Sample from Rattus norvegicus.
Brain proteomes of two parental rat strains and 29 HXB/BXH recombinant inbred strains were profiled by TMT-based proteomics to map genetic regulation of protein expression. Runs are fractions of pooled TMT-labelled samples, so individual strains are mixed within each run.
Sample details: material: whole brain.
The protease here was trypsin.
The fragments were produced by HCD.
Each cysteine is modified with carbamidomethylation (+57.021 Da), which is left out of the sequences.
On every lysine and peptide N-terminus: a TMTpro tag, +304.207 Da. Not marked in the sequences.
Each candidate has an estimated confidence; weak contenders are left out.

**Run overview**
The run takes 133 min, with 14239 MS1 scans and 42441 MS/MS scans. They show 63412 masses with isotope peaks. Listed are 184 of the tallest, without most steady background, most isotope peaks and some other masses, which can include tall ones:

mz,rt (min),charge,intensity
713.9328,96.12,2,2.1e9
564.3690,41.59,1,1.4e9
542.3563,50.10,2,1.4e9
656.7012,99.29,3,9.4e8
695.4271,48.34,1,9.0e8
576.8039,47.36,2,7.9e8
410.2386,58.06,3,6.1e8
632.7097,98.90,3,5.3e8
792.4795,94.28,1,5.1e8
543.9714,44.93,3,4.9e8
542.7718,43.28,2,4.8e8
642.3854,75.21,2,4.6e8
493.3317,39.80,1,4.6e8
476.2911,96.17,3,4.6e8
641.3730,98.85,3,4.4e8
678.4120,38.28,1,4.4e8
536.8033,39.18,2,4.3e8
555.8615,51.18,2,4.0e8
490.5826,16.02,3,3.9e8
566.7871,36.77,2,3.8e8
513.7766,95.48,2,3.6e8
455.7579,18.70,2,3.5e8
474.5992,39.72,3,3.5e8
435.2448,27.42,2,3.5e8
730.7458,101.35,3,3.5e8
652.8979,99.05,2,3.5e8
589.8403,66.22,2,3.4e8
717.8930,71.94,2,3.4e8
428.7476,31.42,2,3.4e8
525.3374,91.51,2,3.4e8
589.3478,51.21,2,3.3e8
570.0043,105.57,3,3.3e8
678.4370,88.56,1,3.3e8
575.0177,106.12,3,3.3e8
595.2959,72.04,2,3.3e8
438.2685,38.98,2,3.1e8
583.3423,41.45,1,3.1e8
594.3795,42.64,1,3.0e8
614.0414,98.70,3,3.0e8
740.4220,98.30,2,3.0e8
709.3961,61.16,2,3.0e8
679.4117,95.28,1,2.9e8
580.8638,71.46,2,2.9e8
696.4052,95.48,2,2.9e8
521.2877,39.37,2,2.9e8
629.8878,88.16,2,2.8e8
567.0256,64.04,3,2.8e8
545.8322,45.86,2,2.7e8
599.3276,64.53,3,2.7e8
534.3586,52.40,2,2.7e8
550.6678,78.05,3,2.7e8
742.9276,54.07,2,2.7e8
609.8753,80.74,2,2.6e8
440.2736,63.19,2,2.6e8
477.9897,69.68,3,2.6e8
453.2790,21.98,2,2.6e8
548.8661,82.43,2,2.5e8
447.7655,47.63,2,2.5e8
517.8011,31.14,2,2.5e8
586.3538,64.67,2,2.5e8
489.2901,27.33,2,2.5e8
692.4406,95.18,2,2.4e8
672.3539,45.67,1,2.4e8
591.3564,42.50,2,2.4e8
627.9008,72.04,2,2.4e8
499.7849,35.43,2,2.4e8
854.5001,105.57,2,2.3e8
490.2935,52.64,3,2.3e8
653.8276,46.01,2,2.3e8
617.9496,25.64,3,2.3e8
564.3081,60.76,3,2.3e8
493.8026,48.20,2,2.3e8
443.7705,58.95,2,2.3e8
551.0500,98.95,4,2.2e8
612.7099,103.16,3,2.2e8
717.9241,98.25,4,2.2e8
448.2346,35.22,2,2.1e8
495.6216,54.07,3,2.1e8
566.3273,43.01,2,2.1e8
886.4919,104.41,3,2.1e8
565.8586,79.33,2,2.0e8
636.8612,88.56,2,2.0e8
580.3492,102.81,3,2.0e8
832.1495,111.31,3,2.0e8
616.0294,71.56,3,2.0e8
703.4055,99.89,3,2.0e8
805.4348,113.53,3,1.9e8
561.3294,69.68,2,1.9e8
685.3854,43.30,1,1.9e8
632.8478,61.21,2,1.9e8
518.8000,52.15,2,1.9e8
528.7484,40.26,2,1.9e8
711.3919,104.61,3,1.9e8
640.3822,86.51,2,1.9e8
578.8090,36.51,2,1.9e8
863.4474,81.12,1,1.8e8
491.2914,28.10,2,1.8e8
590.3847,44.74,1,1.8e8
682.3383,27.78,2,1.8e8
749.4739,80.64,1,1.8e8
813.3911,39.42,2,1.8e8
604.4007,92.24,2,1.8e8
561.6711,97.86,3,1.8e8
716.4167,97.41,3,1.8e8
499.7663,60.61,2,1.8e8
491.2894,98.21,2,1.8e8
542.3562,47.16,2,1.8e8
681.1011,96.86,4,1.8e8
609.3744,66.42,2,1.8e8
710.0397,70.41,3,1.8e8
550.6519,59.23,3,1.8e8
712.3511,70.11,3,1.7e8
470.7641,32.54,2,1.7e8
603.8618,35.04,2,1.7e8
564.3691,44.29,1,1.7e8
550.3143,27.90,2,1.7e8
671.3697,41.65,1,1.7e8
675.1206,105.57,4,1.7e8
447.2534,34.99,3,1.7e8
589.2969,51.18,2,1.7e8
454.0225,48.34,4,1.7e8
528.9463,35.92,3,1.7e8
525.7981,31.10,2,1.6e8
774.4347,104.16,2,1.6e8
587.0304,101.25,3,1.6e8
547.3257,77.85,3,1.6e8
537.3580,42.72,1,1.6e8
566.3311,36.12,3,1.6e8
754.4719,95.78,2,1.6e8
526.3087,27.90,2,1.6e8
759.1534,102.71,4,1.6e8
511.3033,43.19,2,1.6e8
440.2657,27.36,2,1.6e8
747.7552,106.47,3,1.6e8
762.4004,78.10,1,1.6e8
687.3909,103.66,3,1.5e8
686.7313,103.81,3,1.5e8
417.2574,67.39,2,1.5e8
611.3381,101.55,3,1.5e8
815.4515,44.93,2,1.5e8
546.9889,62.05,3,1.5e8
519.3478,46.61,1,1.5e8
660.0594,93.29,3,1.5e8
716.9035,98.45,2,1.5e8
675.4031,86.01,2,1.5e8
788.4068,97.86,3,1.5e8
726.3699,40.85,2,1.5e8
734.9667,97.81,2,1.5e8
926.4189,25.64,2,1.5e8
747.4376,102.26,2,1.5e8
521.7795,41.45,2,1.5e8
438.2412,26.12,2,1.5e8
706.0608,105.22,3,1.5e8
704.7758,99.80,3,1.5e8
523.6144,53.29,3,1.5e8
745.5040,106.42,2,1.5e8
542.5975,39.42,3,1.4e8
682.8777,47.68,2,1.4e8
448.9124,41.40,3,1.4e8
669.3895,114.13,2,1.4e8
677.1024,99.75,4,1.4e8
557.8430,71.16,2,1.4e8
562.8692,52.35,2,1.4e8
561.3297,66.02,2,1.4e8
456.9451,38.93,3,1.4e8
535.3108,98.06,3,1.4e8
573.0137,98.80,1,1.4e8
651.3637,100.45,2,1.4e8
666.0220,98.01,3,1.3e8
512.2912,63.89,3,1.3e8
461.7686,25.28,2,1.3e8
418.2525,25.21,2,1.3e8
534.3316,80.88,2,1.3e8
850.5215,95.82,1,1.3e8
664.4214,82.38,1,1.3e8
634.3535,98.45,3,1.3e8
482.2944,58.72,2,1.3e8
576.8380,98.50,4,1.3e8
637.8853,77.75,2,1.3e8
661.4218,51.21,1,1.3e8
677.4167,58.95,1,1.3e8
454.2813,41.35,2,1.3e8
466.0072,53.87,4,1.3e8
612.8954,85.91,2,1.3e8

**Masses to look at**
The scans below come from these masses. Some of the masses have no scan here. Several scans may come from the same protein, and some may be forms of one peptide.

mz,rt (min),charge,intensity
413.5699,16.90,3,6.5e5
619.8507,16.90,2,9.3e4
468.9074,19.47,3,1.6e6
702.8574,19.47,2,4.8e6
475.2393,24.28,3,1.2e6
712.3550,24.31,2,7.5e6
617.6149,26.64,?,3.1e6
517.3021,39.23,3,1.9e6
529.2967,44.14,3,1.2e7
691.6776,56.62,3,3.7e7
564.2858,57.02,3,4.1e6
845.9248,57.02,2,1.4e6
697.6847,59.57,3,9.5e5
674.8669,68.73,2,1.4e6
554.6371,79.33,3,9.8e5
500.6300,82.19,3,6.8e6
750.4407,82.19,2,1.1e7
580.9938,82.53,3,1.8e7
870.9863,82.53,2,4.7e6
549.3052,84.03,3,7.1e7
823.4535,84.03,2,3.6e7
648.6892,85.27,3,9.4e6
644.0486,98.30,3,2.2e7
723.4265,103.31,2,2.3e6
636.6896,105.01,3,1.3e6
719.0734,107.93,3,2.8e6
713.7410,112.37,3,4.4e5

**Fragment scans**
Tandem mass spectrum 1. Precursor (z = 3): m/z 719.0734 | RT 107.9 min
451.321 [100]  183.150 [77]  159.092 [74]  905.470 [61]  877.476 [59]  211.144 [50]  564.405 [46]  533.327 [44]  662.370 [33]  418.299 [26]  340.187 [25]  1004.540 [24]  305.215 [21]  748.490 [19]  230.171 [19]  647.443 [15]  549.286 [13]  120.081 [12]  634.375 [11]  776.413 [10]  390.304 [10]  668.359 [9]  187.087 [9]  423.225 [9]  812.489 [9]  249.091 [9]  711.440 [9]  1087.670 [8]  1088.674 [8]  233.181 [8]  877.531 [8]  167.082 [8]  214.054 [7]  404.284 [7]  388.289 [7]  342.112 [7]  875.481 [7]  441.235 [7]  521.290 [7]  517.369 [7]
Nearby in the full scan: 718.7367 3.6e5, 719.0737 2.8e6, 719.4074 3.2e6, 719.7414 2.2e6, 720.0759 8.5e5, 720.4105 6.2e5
Best match: LDEGWVPLETM(ox)IK [confident, 99%]
Ion assignments: y1 = 451.321; int PL-CO = 183.150; imm W = 159.092; b5 = 905.470; a5 = 877.476; int PL = 211.144; y2 = 564.405; b2 = 533.327; b3 = 662.370; b1 = 418.299; int PLE = 340.187; b6 = 1004.540; intact tag = 305.215; y4-CH4SO = 748.490; y3-CH4SO = 647.443; a3 = 634.375; a1 = 390.304; y4 = 812.489; int TM(ox) = 249.091; y3 = 711.440; y7-CH4SO = 1087.670; y7-CH4SO iso1 = 1088.674; y5-CH4SO = 877.531; int PLET = 441.235

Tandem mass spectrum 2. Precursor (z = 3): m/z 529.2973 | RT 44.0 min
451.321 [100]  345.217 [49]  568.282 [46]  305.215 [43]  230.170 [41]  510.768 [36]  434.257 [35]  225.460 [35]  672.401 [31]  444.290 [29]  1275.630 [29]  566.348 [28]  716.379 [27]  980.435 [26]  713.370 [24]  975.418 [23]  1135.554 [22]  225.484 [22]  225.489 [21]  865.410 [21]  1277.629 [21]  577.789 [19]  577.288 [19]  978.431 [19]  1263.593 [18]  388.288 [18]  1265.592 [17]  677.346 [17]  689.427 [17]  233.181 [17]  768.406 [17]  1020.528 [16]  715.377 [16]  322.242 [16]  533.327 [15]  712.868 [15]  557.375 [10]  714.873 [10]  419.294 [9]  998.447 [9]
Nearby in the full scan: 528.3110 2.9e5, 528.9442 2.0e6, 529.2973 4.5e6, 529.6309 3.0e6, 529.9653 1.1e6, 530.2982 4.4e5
Best match: RLDESDDK [possible, 50%]
Ion assignments: y1 = 451.321; b3++ = 345.217; b7++ = 568.282; intact tag = 305.215; b6++ = 510.768; b3-NH3 = 672.401; y2 = 566.348; b7 = 1135.554; b3 = 689.427; y4 = 768.406; b6 = 1020.528; b2-NH3 = 557.375

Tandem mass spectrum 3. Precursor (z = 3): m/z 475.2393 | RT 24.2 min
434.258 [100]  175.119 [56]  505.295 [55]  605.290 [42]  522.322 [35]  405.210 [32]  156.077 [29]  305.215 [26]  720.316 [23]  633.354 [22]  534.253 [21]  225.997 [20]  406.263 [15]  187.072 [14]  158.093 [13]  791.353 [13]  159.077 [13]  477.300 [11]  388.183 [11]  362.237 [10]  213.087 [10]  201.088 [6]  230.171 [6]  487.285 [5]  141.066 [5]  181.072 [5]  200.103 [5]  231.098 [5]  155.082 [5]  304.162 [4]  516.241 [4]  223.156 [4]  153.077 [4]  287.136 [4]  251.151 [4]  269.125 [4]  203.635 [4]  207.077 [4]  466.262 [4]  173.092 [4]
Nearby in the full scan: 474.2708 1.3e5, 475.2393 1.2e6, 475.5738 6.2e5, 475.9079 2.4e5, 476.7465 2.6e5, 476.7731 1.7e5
Best match: EAQADAETER [confident, 99%]
Ion assignments: b1 = 434.258; y1 = 175.119; b2 = 505.295; y5 = 605.290; y3 = 405.210; intact tag = 305.215; y6 = 720.316; b3 = 633.354; y4 = 534.253; a1 = 406.263; int AD = 187.072; y1-NH3 = 158.093; y7 = 791.353; int AD-CO = 159.077; a2 = 477.300; y3-NH3 = 388.183; int ET-H2O = 213.087; int AE = 201.088; b2-H2O = 487.285; int AQ = 200.103; int ET = 231.098; y2 = 304.162; y4-H2O = 516.241; y2-NH3 = 287.136; int AE-CO = 173.092

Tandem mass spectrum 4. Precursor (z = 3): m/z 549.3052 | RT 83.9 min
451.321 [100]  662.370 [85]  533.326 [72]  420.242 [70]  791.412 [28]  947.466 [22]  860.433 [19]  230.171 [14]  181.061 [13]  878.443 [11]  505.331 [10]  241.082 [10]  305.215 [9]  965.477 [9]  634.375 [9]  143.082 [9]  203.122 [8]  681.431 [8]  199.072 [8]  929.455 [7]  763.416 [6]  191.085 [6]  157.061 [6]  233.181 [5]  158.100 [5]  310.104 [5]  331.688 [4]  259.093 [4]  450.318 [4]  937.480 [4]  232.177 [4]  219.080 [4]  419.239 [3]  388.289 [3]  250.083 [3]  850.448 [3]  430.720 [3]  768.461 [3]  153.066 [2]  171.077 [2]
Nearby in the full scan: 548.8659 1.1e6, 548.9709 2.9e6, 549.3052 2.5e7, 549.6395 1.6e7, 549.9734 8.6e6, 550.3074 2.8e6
Best match: DIEESSMVK [confident, 99%]
Ion assignments: y1 = 451.321; b3 = 662.370; b2 = 533.326; b1 = 420.242; b4 = 791.412; b6-H2O = 947.466; b5-H2O = 860.433; b5 = 878.443; a2 = 505.331; int EE-H2O = 241.082; intact tag = 305.215; b6 = 965.477; a3 = 634.375; y3 = 681.431; a4 = 763.416; int SM-CO = 191.085; int EE = 259.093; a6 = 937.480; int SM = 219.080; a5 = 850.448; y4 = 768.461

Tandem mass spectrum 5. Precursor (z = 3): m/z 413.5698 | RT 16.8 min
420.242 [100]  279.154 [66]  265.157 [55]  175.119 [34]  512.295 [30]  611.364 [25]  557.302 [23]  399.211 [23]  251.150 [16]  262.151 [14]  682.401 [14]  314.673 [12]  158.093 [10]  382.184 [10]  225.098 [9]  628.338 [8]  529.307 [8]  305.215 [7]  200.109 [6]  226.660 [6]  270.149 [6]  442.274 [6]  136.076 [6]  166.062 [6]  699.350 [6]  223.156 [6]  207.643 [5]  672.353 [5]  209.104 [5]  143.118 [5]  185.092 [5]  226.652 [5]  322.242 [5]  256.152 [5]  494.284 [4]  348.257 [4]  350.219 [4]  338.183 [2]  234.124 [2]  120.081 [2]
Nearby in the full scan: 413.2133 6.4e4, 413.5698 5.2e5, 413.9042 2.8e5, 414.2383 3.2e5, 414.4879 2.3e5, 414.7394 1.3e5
Best match: DHAVLHSR [confident, 99%]
Ion assignments: b1 = 420.242; b2++ = 279.154; y1 = 175.119; y4 = 512.295; y5 = 611.364; b2 = 557.302; y3 = 399.211; int LH = 251.150; y2 = 262.151; y6 = 682.401; b3++ = 314.673; y1-NH3 = 158.093; y3-NH3 = 382.184; int HS = 225.098; b3 = 628.338; a2 = 529.307; intact tag = 305.215; y3++ = 200.109; b2-H2O++ = 270.149; int LH-CO = 223.156; int HA = 209.104; y4-H2O = 494.284; int VLH = 350.219; int LHS = 338.183

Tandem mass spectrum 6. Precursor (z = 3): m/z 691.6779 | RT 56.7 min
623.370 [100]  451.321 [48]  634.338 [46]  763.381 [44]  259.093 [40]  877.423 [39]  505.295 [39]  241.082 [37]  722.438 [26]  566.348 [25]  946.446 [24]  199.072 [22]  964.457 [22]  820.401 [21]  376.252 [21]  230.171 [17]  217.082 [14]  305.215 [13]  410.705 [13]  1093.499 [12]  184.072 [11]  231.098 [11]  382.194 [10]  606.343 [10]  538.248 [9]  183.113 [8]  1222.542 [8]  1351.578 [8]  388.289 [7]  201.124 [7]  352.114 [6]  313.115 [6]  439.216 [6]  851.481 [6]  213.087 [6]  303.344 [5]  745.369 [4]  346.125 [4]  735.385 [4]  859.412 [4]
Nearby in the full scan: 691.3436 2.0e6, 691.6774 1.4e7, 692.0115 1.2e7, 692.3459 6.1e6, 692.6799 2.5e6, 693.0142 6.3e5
Best match: AEEEGGSEEEVGDK [confident, 99%]
Ion assignments: y3 = 623.370; y1 = 451.321; b3 = 634.338; b4 = 763.381; int EE = 259.093; b6 = 877.423; b2 = 505.295; int EE-H2O = 241.082; y4 = 722.438; y2 = 566.348; b7-H2O = 946.446; int SE-H2O = 199.072; b7 = 964.457; b5 = 820.401; b1 = 376.252; int SE = 217.082; intact tag = 305.215; b8 = 1093.499; int EE-CO = 231.098; a3 = 606.343; b9 = 1222.542; b10 = 1351.578; y5 = 851.481; b4-H2O = 745.369; int SEE = 346.125; a4 = 735.385; b6-H2O = 859.412

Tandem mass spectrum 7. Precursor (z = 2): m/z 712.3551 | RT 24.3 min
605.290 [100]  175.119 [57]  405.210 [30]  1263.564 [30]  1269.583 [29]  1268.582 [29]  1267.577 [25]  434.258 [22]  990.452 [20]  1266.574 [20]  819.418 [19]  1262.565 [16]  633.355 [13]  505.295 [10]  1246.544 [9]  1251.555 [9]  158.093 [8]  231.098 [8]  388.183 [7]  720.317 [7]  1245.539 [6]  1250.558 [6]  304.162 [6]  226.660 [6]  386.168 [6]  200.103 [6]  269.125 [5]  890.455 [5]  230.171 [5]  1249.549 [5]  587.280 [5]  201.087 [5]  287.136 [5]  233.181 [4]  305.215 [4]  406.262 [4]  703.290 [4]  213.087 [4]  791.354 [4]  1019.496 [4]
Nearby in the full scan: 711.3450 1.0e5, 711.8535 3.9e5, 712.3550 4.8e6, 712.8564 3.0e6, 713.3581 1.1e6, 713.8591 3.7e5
Same neutral mass as scan 3, at another charge and at about the same time. Shared peaks include that scan's b2, b3, y1, y2, y3, y5, y6 and y7.
Best match: EAQADAETER [confident, 99%]
Ion assignments: y5 = 605.290; y1 = 175.119; y3 = 405.210; b1 = 434.258; y9 = 990.452; b5 = 819.418; b3 = 633.355; b2 = 505.295; y1-NH3 = 158.093; int ET = 231.098; y3-NH3 = 388.183; y6 = 720.317; y2 = 304.162; int AQAD = 386.168; int AQ = 200.103; b6 = 890.455; y5-H2O = 587.280; int AE = 201.087; y2-NH3 = 287.136; intact tag = 305.215; a1 = 406.262; y6-NH3 = 703.290; int ET-H2O = 213.087; y7 = 791.354; b7 = 1019.496

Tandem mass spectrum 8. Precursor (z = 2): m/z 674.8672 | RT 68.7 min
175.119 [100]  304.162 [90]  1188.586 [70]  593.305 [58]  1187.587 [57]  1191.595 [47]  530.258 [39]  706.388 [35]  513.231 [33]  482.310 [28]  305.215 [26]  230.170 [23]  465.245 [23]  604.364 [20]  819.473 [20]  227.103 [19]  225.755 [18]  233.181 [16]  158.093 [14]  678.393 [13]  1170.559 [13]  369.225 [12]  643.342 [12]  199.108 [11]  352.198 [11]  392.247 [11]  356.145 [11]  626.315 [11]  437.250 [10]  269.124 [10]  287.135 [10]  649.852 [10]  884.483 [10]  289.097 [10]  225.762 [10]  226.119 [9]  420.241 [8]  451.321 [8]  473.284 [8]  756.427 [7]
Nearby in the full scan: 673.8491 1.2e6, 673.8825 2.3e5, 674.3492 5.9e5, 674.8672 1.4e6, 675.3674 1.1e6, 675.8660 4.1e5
Best match: CQILPEER [confident, 99%]
Ion assignments: y1 = 175.119; y2 = 304.162; b2 = 593.305; y4 = 530.258; b3 = 706.388; y4-NH3 = 513.231; intact tag = 305.215; b1 = 465.245; b4 = 819.473; int PE = 227.103; y1-NH3 = 158.093; a3 = 678.393; y5 = 643.342; int PE-CO = 199.108; int PEE = 356.145; y5-NH3 = 626.315; a1 = 437.250; y2-NH3 = 287.135; y7 = 884.483; y6 = 756.427

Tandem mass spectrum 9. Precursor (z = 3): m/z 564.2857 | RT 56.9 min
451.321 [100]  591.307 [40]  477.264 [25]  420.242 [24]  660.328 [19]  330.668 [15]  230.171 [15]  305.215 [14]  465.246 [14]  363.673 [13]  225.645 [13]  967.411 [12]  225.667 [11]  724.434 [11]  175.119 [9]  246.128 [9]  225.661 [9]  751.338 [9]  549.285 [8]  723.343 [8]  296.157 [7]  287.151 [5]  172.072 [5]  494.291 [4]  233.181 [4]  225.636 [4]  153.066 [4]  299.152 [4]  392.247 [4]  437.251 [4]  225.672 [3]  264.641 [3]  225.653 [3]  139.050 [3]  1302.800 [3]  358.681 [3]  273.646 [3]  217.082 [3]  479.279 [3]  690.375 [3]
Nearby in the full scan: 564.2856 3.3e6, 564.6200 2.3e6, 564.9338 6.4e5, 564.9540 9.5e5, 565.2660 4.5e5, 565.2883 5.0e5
Best match: DGNCTDCIK [confident, 99%]
Ion assignments: y1 = 451.321; b3 = 591.307; b2 = 477.264; b1 = 420.242; intact tag = 305.215; b6 = 967.411; y3 = 724.434; b4 = 751.338; a4 = 723.343; int GN = 172.072; a1 = 392.247; int TD = 217.082

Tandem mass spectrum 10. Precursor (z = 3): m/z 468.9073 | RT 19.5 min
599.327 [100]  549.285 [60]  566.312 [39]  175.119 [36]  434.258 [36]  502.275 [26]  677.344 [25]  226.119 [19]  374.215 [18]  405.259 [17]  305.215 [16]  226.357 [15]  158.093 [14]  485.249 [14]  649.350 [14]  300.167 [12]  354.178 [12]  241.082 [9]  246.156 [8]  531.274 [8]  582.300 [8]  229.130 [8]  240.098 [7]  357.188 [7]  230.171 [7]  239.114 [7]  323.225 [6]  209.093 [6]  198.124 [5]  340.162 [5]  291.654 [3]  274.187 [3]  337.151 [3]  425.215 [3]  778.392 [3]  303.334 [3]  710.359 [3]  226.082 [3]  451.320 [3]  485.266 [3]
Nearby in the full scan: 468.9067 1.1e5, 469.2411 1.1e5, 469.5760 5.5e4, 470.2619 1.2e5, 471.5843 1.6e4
Best match: EDQEPQQAR [confident, 99%]
Ion assignments: y5 = 599.327; b2 = 549.285; y1 = 175.119; b1 = 434.258; y4 = 502.275; b3 = 677.344; int PQ = 226.119; y3 = 374.215; intact tag = 305.215; y1-NH3 = 158.093; y4-NH3 = 485.249; a3 = 649.350; y5++ = 300.167; int PQQ = 354.178; y2 = 246.156; b2-H2O = 531.274; y5-NH3 = 582.300; y2-NH3 = 229.130; y3-NH3 = 357.188; int PQ-CO = 198.124; y5-NH3++ = 291.654; int PQQA = 425.215; y6-H2O = 710.359

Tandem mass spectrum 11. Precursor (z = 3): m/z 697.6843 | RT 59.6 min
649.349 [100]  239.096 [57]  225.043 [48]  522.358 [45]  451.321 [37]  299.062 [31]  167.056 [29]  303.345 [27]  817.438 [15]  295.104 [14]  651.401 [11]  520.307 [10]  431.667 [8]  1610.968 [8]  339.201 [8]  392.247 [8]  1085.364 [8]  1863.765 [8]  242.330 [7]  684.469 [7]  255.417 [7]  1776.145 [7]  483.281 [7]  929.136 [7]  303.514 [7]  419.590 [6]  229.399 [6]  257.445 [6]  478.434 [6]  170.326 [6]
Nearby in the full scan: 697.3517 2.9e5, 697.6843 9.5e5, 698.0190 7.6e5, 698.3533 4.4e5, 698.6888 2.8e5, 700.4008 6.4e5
Best match: SQEPATSGCSMEAK [confident, 99%]
Ion assignments: b3 = 649.349; y2 = 522.358; y1 = 451.321; b5 = 817.438; y3 = 651.401; b2 = 520.307; b1 = 392.247

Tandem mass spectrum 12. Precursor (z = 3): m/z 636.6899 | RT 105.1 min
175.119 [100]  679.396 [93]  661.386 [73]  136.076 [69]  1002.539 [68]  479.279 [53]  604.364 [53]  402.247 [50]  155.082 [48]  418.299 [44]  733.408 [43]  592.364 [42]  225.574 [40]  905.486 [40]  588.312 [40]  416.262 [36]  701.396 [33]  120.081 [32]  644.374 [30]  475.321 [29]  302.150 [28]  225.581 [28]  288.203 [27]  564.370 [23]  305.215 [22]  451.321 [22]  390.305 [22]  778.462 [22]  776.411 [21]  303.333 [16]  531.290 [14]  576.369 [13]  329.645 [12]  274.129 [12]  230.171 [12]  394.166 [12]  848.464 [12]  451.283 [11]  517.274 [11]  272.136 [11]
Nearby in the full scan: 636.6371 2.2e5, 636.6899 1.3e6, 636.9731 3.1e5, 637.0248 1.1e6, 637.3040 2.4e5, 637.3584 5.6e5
Best match: SSLSVQPGFLADLNR [confident, 99%]
Ion assignments: y1 = 175.119; b4 = 679.396; b4-H2O = 661.386; y9 = 1002.539; b2 = 479.279; y3 = 402.247; int PG = 155.082; b3 = 592.364; y8 = 905.486; y5 = 588.312; y6 = 701.396; imm F = 120.081; int PGF = 302.150; a3 = 564.370; intact tag = 305.215; b5 = 778.462; y7 = 848.464; a2 = 451.283; y4 = 517.274; y2-NH3 = 272.136

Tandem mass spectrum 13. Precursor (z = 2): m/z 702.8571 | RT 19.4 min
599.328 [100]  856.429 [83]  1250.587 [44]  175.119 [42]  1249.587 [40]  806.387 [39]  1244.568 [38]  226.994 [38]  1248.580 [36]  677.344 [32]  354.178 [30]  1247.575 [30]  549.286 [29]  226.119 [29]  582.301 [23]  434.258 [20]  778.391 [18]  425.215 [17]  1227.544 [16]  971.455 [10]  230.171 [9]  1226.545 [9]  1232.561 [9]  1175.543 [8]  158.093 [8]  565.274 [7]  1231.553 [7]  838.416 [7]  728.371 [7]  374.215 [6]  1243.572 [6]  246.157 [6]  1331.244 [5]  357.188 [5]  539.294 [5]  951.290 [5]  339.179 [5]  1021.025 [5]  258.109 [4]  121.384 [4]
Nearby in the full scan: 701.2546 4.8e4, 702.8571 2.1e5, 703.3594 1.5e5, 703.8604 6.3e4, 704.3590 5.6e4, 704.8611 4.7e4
The same neutral mass as scan 10, in a different charge state and at about the same time. Shared peaks include scan 10's b1, b2, b3, y1, y2, y3 and y5.
Best match: EDQEPQQAR [confident, 99%]
Ion assignments: y5 = 599.328; y7 = 856.429; y1 = 175.119; b4 = 806.387; b3 = 677.344; int PQQ = 354.178; b2 = 549.286; int PQ = 226.119; y5-NH3 = 582.301; b1 = 434.258; a4 = 778.391; int PQQA = 425.215; y8 = 971.455; y1-NH3 = 158.093; y7-H2O = 838.416; y6 = 728.371; y3 = 374.215; y2 = 246.157; y3-NH3 = 357.188; int QE = 258.109

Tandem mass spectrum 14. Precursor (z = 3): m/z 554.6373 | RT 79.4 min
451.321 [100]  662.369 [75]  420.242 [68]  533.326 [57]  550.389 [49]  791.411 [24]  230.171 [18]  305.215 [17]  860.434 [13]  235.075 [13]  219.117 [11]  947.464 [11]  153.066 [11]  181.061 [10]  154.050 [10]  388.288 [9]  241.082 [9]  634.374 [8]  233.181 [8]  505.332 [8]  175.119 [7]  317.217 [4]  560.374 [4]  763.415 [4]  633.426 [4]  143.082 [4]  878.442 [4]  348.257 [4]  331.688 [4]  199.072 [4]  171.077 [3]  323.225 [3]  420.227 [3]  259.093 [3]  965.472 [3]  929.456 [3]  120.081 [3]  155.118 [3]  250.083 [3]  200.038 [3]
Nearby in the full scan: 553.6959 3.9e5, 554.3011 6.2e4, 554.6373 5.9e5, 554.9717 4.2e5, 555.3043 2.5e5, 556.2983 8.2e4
Against scan 4, this peptide measures about 16.00 Da heavier. The peaks in common include that scan's b1, b2, b3, b4, b5, b6 and y1.
Best match: DIEESSM(ox)VK [confident, 99%]
Ion assignments: y1 = 451.321; b3 = 662.369; b1 = 420.242; b2 = 533.326; y2 = 550.389; b4 = 791.411; intact tag = 305.215; b5-H2O = 860.434; int SM(ox) = 235.075; b6-H2O = 947.464; int EE-H2O = 241.082; a3 = 634.374; a2 = 505.332; a4 = 763.415; y3-CH4SO = 633.426; b5 = 878.442; int EE = 259.093; b6 = 965.472

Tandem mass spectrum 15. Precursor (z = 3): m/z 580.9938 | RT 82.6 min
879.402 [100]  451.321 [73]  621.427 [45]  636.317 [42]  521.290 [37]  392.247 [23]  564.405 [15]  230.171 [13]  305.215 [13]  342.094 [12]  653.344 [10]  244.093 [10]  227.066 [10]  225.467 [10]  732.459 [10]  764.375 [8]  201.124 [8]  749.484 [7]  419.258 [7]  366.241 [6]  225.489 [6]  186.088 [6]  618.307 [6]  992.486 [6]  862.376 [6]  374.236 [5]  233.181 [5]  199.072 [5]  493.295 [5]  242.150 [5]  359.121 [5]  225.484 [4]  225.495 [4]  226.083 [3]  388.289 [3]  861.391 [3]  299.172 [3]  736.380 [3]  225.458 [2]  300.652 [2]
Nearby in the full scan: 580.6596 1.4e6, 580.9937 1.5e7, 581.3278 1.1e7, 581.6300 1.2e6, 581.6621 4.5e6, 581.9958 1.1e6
Best match: SEDQDLQGLK [confident, 99%]
Ion assignments: b5 = 879.402; y1 = 451.321; y3 = 621.427; b3 = 636.317; b2 = 521.290; b1 = 392.247; y2 = 564.405; intact tag = 305.215; int DQ = 244.093; y4-NH3 = 732.459; b4 = 764.375; y4 = 749.484; int QG = 186.088; b3-H2O = 618.307; b6 = 992.486; b5-NH3 = 862.376; a2 = 493.295; int LQ = 242.150; int DQD = 359.121; b5-H2O = 861.391; int LQG = 299.172; a4 = 736.380

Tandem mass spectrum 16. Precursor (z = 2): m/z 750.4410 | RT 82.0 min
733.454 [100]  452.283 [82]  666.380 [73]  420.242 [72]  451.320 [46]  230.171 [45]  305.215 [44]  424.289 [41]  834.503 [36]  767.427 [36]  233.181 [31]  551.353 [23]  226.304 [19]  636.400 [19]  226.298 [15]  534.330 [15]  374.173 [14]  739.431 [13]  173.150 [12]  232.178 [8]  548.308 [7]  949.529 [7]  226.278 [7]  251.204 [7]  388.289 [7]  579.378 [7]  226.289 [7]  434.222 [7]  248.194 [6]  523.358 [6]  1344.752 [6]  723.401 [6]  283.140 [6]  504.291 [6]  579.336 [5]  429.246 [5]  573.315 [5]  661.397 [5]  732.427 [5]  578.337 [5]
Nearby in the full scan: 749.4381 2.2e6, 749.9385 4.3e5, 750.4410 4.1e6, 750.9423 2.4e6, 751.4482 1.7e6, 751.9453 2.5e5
Best match: FVDTPGQK [confident, 99%]
Ion assignments: y4 = 733.454; b1 = 452.283; b3 = 666.380; y1 = 451.320; intact tag = 305.215; a1 = 424.289; y5 = 834.503; b4 = 767.427; b2 = 551.353; y3 = 636.400; a4 = 739.431; y6 = 949.529; y2 = 579.378; a2 = 523.358; int PGQ = 283.140

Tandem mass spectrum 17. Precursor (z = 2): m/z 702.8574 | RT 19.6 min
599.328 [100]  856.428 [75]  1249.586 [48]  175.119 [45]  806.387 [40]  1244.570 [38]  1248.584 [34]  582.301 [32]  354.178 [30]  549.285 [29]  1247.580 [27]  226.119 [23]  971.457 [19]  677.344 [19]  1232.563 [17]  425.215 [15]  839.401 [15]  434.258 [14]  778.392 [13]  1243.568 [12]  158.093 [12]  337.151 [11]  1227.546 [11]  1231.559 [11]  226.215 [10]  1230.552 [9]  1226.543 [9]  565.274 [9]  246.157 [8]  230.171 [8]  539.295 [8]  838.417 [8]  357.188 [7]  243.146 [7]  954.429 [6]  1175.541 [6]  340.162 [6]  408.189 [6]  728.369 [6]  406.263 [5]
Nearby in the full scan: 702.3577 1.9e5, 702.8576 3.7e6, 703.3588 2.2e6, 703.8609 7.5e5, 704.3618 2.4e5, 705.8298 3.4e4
Same neutral mass as scan 10, at another charge and at about the same time. Recurring here: scan 10's b1, b2, b3, y1, y2 and y5.
Best match: EDQEPQQAR [confident, 99%]
Ion assignments: y5 = 599.328; y7 = 856.428; y1 = 175.119; b4 = 806.387; y5-NH3 = 582.301; int PQQ = 354.178; b2 = 549.285; int PQ = 226.119; y8 = 971.457; b3 = 677.344; int PQQA = 425.215; y7-NH3 = 839.401; b1 = 434.258; a4 = 778.392; y1-NH3 = 158.093; y2 = 246.157; y7-H2O = 838.417; y3-NH3 = 357.188; y8-NH3 = 954.429; y6 = 728.369; a1 = 406.263

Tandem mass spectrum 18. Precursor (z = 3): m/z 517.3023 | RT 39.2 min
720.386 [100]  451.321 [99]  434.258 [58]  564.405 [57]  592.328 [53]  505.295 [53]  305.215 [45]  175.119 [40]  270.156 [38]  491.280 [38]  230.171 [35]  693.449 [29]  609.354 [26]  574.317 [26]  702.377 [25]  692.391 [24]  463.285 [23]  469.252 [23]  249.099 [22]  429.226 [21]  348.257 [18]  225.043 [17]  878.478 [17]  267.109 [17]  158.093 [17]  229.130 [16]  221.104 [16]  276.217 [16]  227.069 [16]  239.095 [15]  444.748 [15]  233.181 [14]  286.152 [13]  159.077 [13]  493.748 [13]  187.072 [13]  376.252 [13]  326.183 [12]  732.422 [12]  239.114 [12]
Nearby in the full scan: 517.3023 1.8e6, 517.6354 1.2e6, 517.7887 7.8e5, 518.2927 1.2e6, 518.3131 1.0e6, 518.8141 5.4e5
Best match: EASQHEIK [confident, 99%]
Ion assignments: b4 = 720.386; y1 = 451.321; b1 = 434.258; y2 = 564.405; b3 = 592.328; b2 = 505.295; intact tag = 305.215; y3 = 693.449; b3-H2O = 574.317; b4-H2O = 702.377; a4 = 692.391; int HE-H2O = 249.099; b5++ = 429.226; int HE = 267.109; int AS = 159.077; b6++ = 493.748; int HE-CO = 239.114

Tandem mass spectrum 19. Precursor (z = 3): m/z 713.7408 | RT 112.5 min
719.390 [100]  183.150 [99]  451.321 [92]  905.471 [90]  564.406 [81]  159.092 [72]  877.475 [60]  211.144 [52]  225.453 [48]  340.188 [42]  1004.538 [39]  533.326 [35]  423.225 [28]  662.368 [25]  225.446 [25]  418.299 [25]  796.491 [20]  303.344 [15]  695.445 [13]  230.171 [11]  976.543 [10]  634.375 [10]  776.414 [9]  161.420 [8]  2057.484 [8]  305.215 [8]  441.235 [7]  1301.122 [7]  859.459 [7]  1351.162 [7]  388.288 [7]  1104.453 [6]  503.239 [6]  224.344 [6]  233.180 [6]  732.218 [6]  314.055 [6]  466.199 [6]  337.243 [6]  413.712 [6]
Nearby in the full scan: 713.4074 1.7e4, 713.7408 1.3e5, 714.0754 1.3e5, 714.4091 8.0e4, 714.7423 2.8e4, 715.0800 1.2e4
Against scan 1, this peptide measures about 16.00 Da lighter. The peaks in common include scan 1's b1, b2, b3, b5, b6, y1 and y2. Moved by the same mass: scan 1's y3 to 695.445, y4 to 796.491.
Best match: LDEGWVPLETMIK [confident, 99%]
Ion assignments: b4 = 719.390; int PL-CO = 183.150; y1 = 451.321; b5 = 905.471; y2 = 564.406; imm W = 159.092; a5 = 877.475; int PL = 211.144; int PLE = 340.188; b6 = 1004.538; b2 = 533.326; b3 = 662.368; b1 = 418.299; y4 = 796.491; y3 = 695.445; a6 = 976.543; a3 = 634.375; intact tag = 305.215; int PLET = 441.235

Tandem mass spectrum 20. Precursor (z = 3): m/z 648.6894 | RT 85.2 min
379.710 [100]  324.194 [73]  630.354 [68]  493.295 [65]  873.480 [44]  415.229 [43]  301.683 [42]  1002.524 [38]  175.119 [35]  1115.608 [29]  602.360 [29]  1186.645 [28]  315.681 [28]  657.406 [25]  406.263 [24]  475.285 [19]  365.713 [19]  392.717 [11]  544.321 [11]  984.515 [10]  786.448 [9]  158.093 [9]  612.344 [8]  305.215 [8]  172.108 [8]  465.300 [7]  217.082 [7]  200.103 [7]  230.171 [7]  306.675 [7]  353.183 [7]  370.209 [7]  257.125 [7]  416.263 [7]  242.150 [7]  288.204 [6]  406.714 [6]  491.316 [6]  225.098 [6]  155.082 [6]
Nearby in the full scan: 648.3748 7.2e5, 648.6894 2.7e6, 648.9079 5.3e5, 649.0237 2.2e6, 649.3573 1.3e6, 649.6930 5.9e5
Best match: TSHQALESELQQLR [confident, 99%]
Ion assignments: b4++ = 379.710; b3 = 630.354; b2 = 493.295; y7 = 873.480; b5++ = 415.229; y8 = 1002.524; y1 = 175.119; y9 = 1115.608; a3 = 602.360; y10 = 1186.645; b3++ = 315.681; y5 = 657.406; b1 = 406.263; b2-H2O = 475.285; y4 = 544.321; y8-H2O = 984.515; y6 = 786.448; y1-NH3 = 158.093; b3-H2O = 612.344; intact tag = 305.215; int QA-CO = 172.108; a2 = 465.300; int ES = 217.082; int QA = 200.103; b3-H2O++ = 306.675; int LQQ = 370.209; int QQ = 257.125; y3 = 416.263; int LQ = 242.150; y2 = 288.204; b5-NH3++ = 406.714; int SH = 225.098

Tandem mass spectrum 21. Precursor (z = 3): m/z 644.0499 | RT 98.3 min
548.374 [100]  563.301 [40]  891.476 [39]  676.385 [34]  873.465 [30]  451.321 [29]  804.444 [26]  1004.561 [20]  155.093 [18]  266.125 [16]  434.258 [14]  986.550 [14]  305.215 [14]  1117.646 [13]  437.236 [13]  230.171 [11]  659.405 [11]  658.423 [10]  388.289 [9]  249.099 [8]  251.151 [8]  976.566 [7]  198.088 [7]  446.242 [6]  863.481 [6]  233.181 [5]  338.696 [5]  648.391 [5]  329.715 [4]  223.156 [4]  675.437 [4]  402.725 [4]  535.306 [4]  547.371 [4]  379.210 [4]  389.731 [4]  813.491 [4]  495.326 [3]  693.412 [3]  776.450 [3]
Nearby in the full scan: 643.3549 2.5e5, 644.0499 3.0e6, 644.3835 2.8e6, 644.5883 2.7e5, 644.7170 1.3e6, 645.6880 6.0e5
Best match: EELQSLLHQPK [confident, 99%]
Ion assignments: y2 = 548.374; b2 = 563.301; b5 = 891.476; b3 = 676.385; b5-H2O = 873.465; y1 = 451.321; b4 = 804.444; b6 = 1004.561; int HQ = 266.125; b1 = 434.258; b6-H2O = 986.550; intact tag = 305.215; b7 = 1117.646; y3-NH3 = 659.405; y3-H2O = 658.423; int LH = 251.151; a6 = 976.566; a5 = 863.481; a3 = 648.391; int LH-CO = 223.156; a2 = 535.306; int LHQ = 379.210; y4 = 813.491; a4 = 776.450

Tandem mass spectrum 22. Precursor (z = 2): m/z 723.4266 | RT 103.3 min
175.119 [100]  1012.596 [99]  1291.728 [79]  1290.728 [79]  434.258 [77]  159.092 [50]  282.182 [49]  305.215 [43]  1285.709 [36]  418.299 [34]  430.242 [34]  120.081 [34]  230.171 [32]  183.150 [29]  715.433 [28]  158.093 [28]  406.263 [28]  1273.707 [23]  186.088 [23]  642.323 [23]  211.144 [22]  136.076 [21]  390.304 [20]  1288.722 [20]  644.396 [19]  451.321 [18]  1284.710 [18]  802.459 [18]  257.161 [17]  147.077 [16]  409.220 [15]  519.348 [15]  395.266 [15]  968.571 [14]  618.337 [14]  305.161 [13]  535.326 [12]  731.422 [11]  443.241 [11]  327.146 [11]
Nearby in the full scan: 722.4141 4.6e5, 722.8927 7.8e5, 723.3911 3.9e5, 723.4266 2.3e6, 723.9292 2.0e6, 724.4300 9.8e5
Best match: EPIALGTWVR [confident, 99%]
Ion assignments: y1 = 175.119; y9 = 1012.596; b1 = 434.258; imm W = 159.092; int PIA = 282.182; intact tag = 305.215; int PI-CO = 183.150; b4 = 715.433; y1-NH3 = 158.093; a1 = 406.263; int PI = 211.144; b3 = 644.396; y7 = 802.459; y2-NH3 = 257.161; int PIAL = 395.266; b7-H2O = 968.571; y5 = 618.337; y6 = 731.422; y3-NH3 = 443.241

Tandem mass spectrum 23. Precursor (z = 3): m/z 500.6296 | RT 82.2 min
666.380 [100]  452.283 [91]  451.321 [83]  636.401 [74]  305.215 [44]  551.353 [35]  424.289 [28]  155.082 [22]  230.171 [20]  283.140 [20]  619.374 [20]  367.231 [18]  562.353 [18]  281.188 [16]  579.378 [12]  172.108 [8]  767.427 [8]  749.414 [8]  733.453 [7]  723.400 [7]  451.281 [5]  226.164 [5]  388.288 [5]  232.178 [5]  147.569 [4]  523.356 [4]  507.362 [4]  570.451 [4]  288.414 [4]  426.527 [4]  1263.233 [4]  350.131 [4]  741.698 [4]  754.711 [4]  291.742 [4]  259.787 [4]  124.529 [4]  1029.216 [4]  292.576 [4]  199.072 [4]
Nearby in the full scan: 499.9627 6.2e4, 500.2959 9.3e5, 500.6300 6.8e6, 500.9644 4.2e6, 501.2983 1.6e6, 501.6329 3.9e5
Same neutral mass as scan 16, at another charge and at about the same time. Recurring here: that scan's b1, b2, b3, b4, y1, y2, y3 and y4.
Best match: FVDTPGQK [confident, 99%]
Ion assignments: b3 = 666.380; b1 = 452.283; y1 = 451.321; y3 = 636.401; intact tag = 305.215; b2 = 551.353; a1 = 424.289; int PG = 155.082; int PGQ = 283.140; y3-NH3 = 619.374; y4++ = 367.231; y2-NH3 = 562.353; y2 = 579.378; b4 = 767.427; b4-H2O = 749.414; y4 = 733.453; y1++ = 226.164; a2 = 523.356

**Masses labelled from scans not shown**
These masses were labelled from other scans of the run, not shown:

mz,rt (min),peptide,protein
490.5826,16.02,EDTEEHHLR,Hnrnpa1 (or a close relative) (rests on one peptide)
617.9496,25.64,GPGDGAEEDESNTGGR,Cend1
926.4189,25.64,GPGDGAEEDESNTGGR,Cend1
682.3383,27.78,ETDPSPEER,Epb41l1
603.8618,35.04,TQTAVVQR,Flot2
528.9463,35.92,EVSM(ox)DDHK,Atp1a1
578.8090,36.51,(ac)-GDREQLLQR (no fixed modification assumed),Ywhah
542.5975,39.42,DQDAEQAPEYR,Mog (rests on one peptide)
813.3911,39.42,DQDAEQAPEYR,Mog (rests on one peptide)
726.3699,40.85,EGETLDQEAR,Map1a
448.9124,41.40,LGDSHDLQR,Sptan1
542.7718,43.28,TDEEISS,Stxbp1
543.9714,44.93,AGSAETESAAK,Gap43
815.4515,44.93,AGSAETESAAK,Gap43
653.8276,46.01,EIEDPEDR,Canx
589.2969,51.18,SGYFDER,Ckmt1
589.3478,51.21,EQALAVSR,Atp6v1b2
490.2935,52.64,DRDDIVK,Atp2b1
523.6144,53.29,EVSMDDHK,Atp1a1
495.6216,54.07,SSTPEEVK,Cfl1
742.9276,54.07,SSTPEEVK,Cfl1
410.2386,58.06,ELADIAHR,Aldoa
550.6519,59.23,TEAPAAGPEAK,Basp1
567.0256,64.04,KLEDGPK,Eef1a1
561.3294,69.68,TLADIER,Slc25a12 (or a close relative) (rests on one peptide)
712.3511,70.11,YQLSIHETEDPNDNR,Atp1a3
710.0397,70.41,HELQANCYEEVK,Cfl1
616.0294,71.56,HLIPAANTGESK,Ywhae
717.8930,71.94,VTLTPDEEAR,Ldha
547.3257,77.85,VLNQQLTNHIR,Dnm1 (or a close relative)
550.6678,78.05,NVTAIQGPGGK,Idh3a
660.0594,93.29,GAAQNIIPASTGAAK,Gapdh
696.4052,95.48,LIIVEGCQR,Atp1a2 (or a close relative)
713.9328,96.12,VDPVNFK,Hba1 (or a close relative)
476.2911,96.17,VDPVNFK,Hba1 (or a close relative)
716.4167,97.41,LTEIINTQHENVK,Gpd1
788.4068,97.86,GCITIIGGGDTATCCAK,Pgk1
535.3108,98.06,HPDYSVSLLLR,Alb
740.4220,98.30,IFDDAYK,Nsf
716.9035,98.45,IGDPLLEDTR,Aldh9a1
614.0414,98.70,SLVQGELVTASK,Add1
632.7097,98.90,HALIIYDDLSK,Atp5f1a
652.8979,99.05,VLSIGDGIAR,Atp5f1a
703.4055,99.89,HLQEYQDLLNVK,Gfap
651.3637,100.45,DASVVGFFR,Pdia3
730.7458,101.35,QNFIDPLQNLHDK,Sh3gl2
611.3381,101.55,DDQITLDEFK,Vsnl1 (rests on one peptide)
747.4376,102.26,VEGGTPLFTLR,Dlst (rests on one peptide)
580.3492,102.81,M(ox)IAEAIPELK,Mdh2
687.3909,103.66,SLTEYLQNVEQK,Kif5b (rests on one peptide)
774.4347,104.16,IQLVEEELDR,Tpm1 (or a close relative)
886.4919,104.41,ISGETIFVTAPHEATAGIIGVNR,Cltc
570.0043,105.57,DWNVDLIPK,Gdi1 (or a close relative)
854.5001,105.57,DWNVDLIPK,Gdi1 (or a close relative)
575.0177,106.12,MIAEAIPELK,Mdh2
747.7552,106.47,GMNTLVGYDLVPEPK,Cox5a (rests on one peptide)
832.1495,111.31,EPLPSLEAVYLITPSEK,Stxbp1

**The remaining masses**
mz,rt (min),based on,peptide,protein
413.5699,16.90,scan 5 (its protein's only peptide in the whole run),DHAVLHSR,Adpgk (rests on one peptide)
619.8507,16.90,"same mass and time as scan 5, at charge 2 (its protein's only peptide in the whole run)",DHAVLHSR,Adpgk (rests on one peptide)
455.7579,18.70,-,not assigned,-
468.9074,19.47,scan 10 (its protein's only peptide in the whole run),EDQEPQQAR,Pja1 (rests on one peptide)
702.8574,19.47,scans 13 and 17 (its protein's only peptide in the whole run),EDQEPQQAR,Pja1 (rests on one peptide)
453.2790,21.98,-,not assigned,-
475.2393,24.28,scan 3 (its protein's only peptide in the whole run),EAQADAETER,Plcb3 (rests on one peptide)
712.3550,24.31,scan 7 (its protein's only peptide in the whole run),EAQADAETER,Plcb3 (rests on one peptide)
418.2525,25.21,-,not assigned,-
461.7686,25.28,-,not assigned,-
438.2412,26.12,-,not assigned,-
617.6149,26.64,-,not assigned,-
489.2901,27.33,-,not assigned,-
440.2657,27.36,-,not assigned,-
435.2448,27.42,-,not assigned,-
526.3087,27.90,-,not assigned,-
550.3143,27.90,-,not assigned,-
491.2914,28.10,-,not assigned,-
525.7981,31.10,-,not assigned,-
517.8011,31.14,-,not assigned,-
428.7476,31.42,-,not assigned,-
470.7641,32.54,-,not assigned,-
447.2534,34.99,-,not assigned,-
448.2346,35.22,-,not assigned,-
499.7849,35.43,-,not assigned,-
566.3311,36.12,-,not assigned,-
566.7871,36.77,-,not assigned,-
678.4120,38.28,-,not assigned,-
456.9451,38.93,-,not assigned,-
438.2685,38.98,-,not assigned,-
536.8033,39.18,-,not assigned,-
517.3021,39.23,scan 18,EASQHEIK,Ppfia2
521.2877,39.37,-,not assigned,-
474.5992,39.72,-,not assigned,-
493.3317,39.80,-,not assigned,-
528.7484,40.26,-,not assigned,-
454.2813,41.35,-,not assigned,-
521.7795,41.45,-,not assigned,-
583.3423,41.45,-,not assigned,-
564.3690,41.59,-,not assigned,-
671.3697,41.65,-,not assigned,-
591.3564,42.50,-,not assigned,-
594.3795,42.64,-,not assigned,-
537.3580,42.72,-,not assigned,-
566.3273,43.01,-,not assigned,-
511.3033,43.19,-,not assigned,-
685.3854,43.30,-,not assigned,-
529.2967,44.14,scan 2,RLDESDDK (uncertain),"Ppfia2, if the peptide is right"
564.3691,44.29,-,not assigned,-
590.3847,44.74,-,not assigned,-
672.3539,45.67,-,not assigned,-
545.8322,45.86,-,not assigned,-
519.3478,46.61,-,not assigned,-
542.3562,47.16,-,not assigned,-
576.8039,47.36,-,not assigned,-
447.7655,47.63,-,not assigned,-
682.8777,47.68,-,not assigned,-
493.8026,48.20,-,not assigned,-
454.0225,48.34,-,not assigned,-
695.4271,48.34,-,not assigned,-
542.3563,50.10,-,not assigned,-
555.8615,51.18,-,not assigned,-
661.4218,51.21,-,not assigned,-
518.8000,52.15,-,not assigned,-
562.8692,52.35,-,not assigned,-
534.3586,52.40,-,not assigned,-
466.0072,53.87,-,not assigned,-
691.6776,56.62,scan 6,AEEEGGSEEEVGDK,Nefm
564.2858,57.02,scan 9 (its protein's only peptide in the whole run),DGNCTDCIK,Tomm34 (rests on one peptide)
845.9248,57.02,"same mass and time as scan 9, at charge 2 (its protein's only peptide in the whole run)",DGNCTDCIK,Tomm34 (rests on one peptide)
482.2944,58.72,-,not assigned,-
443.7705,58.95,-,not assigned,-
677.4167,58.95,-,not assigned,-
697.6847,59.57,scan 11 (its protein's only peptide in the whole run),SQEPATSGCSMEAK,Cep170 (rests on one peptide)
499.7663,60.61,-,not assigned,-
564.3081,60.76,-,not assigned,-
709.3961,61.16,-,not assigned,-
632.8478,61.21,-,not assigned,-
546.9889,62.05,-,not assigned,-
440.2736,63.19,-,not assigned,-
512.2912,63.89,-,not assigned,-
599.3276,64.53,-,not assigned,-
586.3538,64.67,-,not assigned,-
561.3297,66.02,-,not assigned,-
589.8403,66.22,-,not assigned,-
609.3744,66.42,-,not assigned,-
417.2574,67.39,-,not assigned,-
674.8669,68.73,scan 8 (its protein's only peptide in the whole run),CQILPEER,Tbce (rests on one peptide)
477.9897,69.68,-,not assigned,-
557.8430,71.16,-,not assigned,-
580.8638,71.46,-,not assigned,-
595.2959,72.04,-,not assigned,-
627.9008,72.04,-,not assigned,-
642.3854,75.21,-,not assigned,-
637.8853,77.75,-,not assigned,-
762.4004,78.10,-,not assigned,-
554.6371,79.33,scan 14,DIEESSM(ox)VK,Nefm
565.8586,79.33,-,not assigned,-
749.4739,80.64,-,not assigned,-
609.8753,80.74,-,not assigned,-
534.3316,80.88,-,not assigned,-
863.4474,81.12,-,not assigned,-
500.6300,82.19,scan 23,FVDTPGQK,Ssb
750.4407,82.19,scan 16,FVDTPGQK,Ssb
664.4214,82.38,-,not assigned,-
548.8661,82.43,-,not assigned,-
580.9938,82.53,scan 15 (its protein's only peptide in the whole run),SEDQDLQGLK,Mecp2 (rests on one peptide)
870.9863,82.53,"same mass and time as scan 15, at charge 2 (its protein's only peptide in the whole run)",SEDQDLQGLK,Mecp2 (rests on one peptide)
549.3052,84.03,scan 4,DIEESSMVK,Nefm
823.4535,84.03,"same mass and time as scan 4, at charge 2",DIEESSMVK,Nefm
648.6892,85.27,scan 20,TSHQALESELQQLR,Pbxip1
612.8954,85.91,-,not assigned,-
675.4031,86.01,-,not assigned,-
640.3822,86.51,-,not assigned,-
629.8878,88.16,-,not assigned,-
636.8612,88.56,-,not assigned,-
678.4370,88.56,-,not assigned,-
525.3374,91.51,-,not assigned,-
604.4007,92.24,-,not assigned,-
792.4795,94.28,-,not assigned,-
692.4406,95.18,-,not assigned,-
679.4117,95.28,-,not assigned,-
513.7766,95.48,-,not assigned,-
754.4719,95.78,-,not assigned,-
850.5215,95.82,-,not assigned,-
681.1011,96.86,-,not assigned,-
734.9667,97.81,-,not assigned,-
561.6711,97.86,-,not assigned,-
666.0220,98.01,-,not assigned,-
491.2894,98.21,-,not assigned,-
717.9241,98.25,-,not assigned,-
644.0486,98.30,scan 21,EELQSLLHQPK,Pbxip1
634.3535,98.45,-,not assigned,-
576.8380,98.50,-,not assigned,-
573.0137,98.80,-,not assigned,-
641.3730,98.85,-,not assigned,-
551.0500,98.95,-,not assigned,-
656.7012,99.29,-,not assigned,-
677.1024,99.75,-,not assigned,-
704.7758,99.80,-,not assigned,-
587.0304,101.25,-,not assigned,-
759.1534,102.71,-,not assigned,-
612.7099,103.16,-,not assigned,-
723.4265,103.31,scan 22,EPIALGTWVR,Agrn
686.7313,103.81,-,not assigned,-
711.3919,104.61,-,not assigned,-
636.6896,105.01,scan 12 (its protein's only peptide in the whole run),SSLSVQPGFLADLNR,Raph1 (rests on one peptide)
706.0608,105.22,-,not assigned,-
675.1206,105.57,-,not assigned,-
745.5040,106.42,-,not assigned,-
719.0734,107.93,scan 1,LDEGWVPLETM(ox)IK,Ssb
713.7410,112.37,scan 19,LDEGWVPLETMIK,Ssb
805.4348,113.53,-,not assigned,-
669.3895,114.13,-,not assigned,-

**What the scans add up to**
- Scans 1, 16, 19 and 23: 2 peptides of Lupus La protein homolog (Ssb, P38656). These scans cover residues 42-54 and 167-174 of its 415 residues.
- Scans 4, 6 and 14: 2 peptides of Neurofilament medium polypeptide (Nefm, P12839). These scans cover residues 208-216 and 707-720 of its 846 residues.
- Scans 20 and 21: 2 peptides of Pre-B-cell leukemia transcription factor-interacting protein 1 (Pbxip1, A2VD12). These scans cover residues 290-300 and 318-331 of its 722 residues.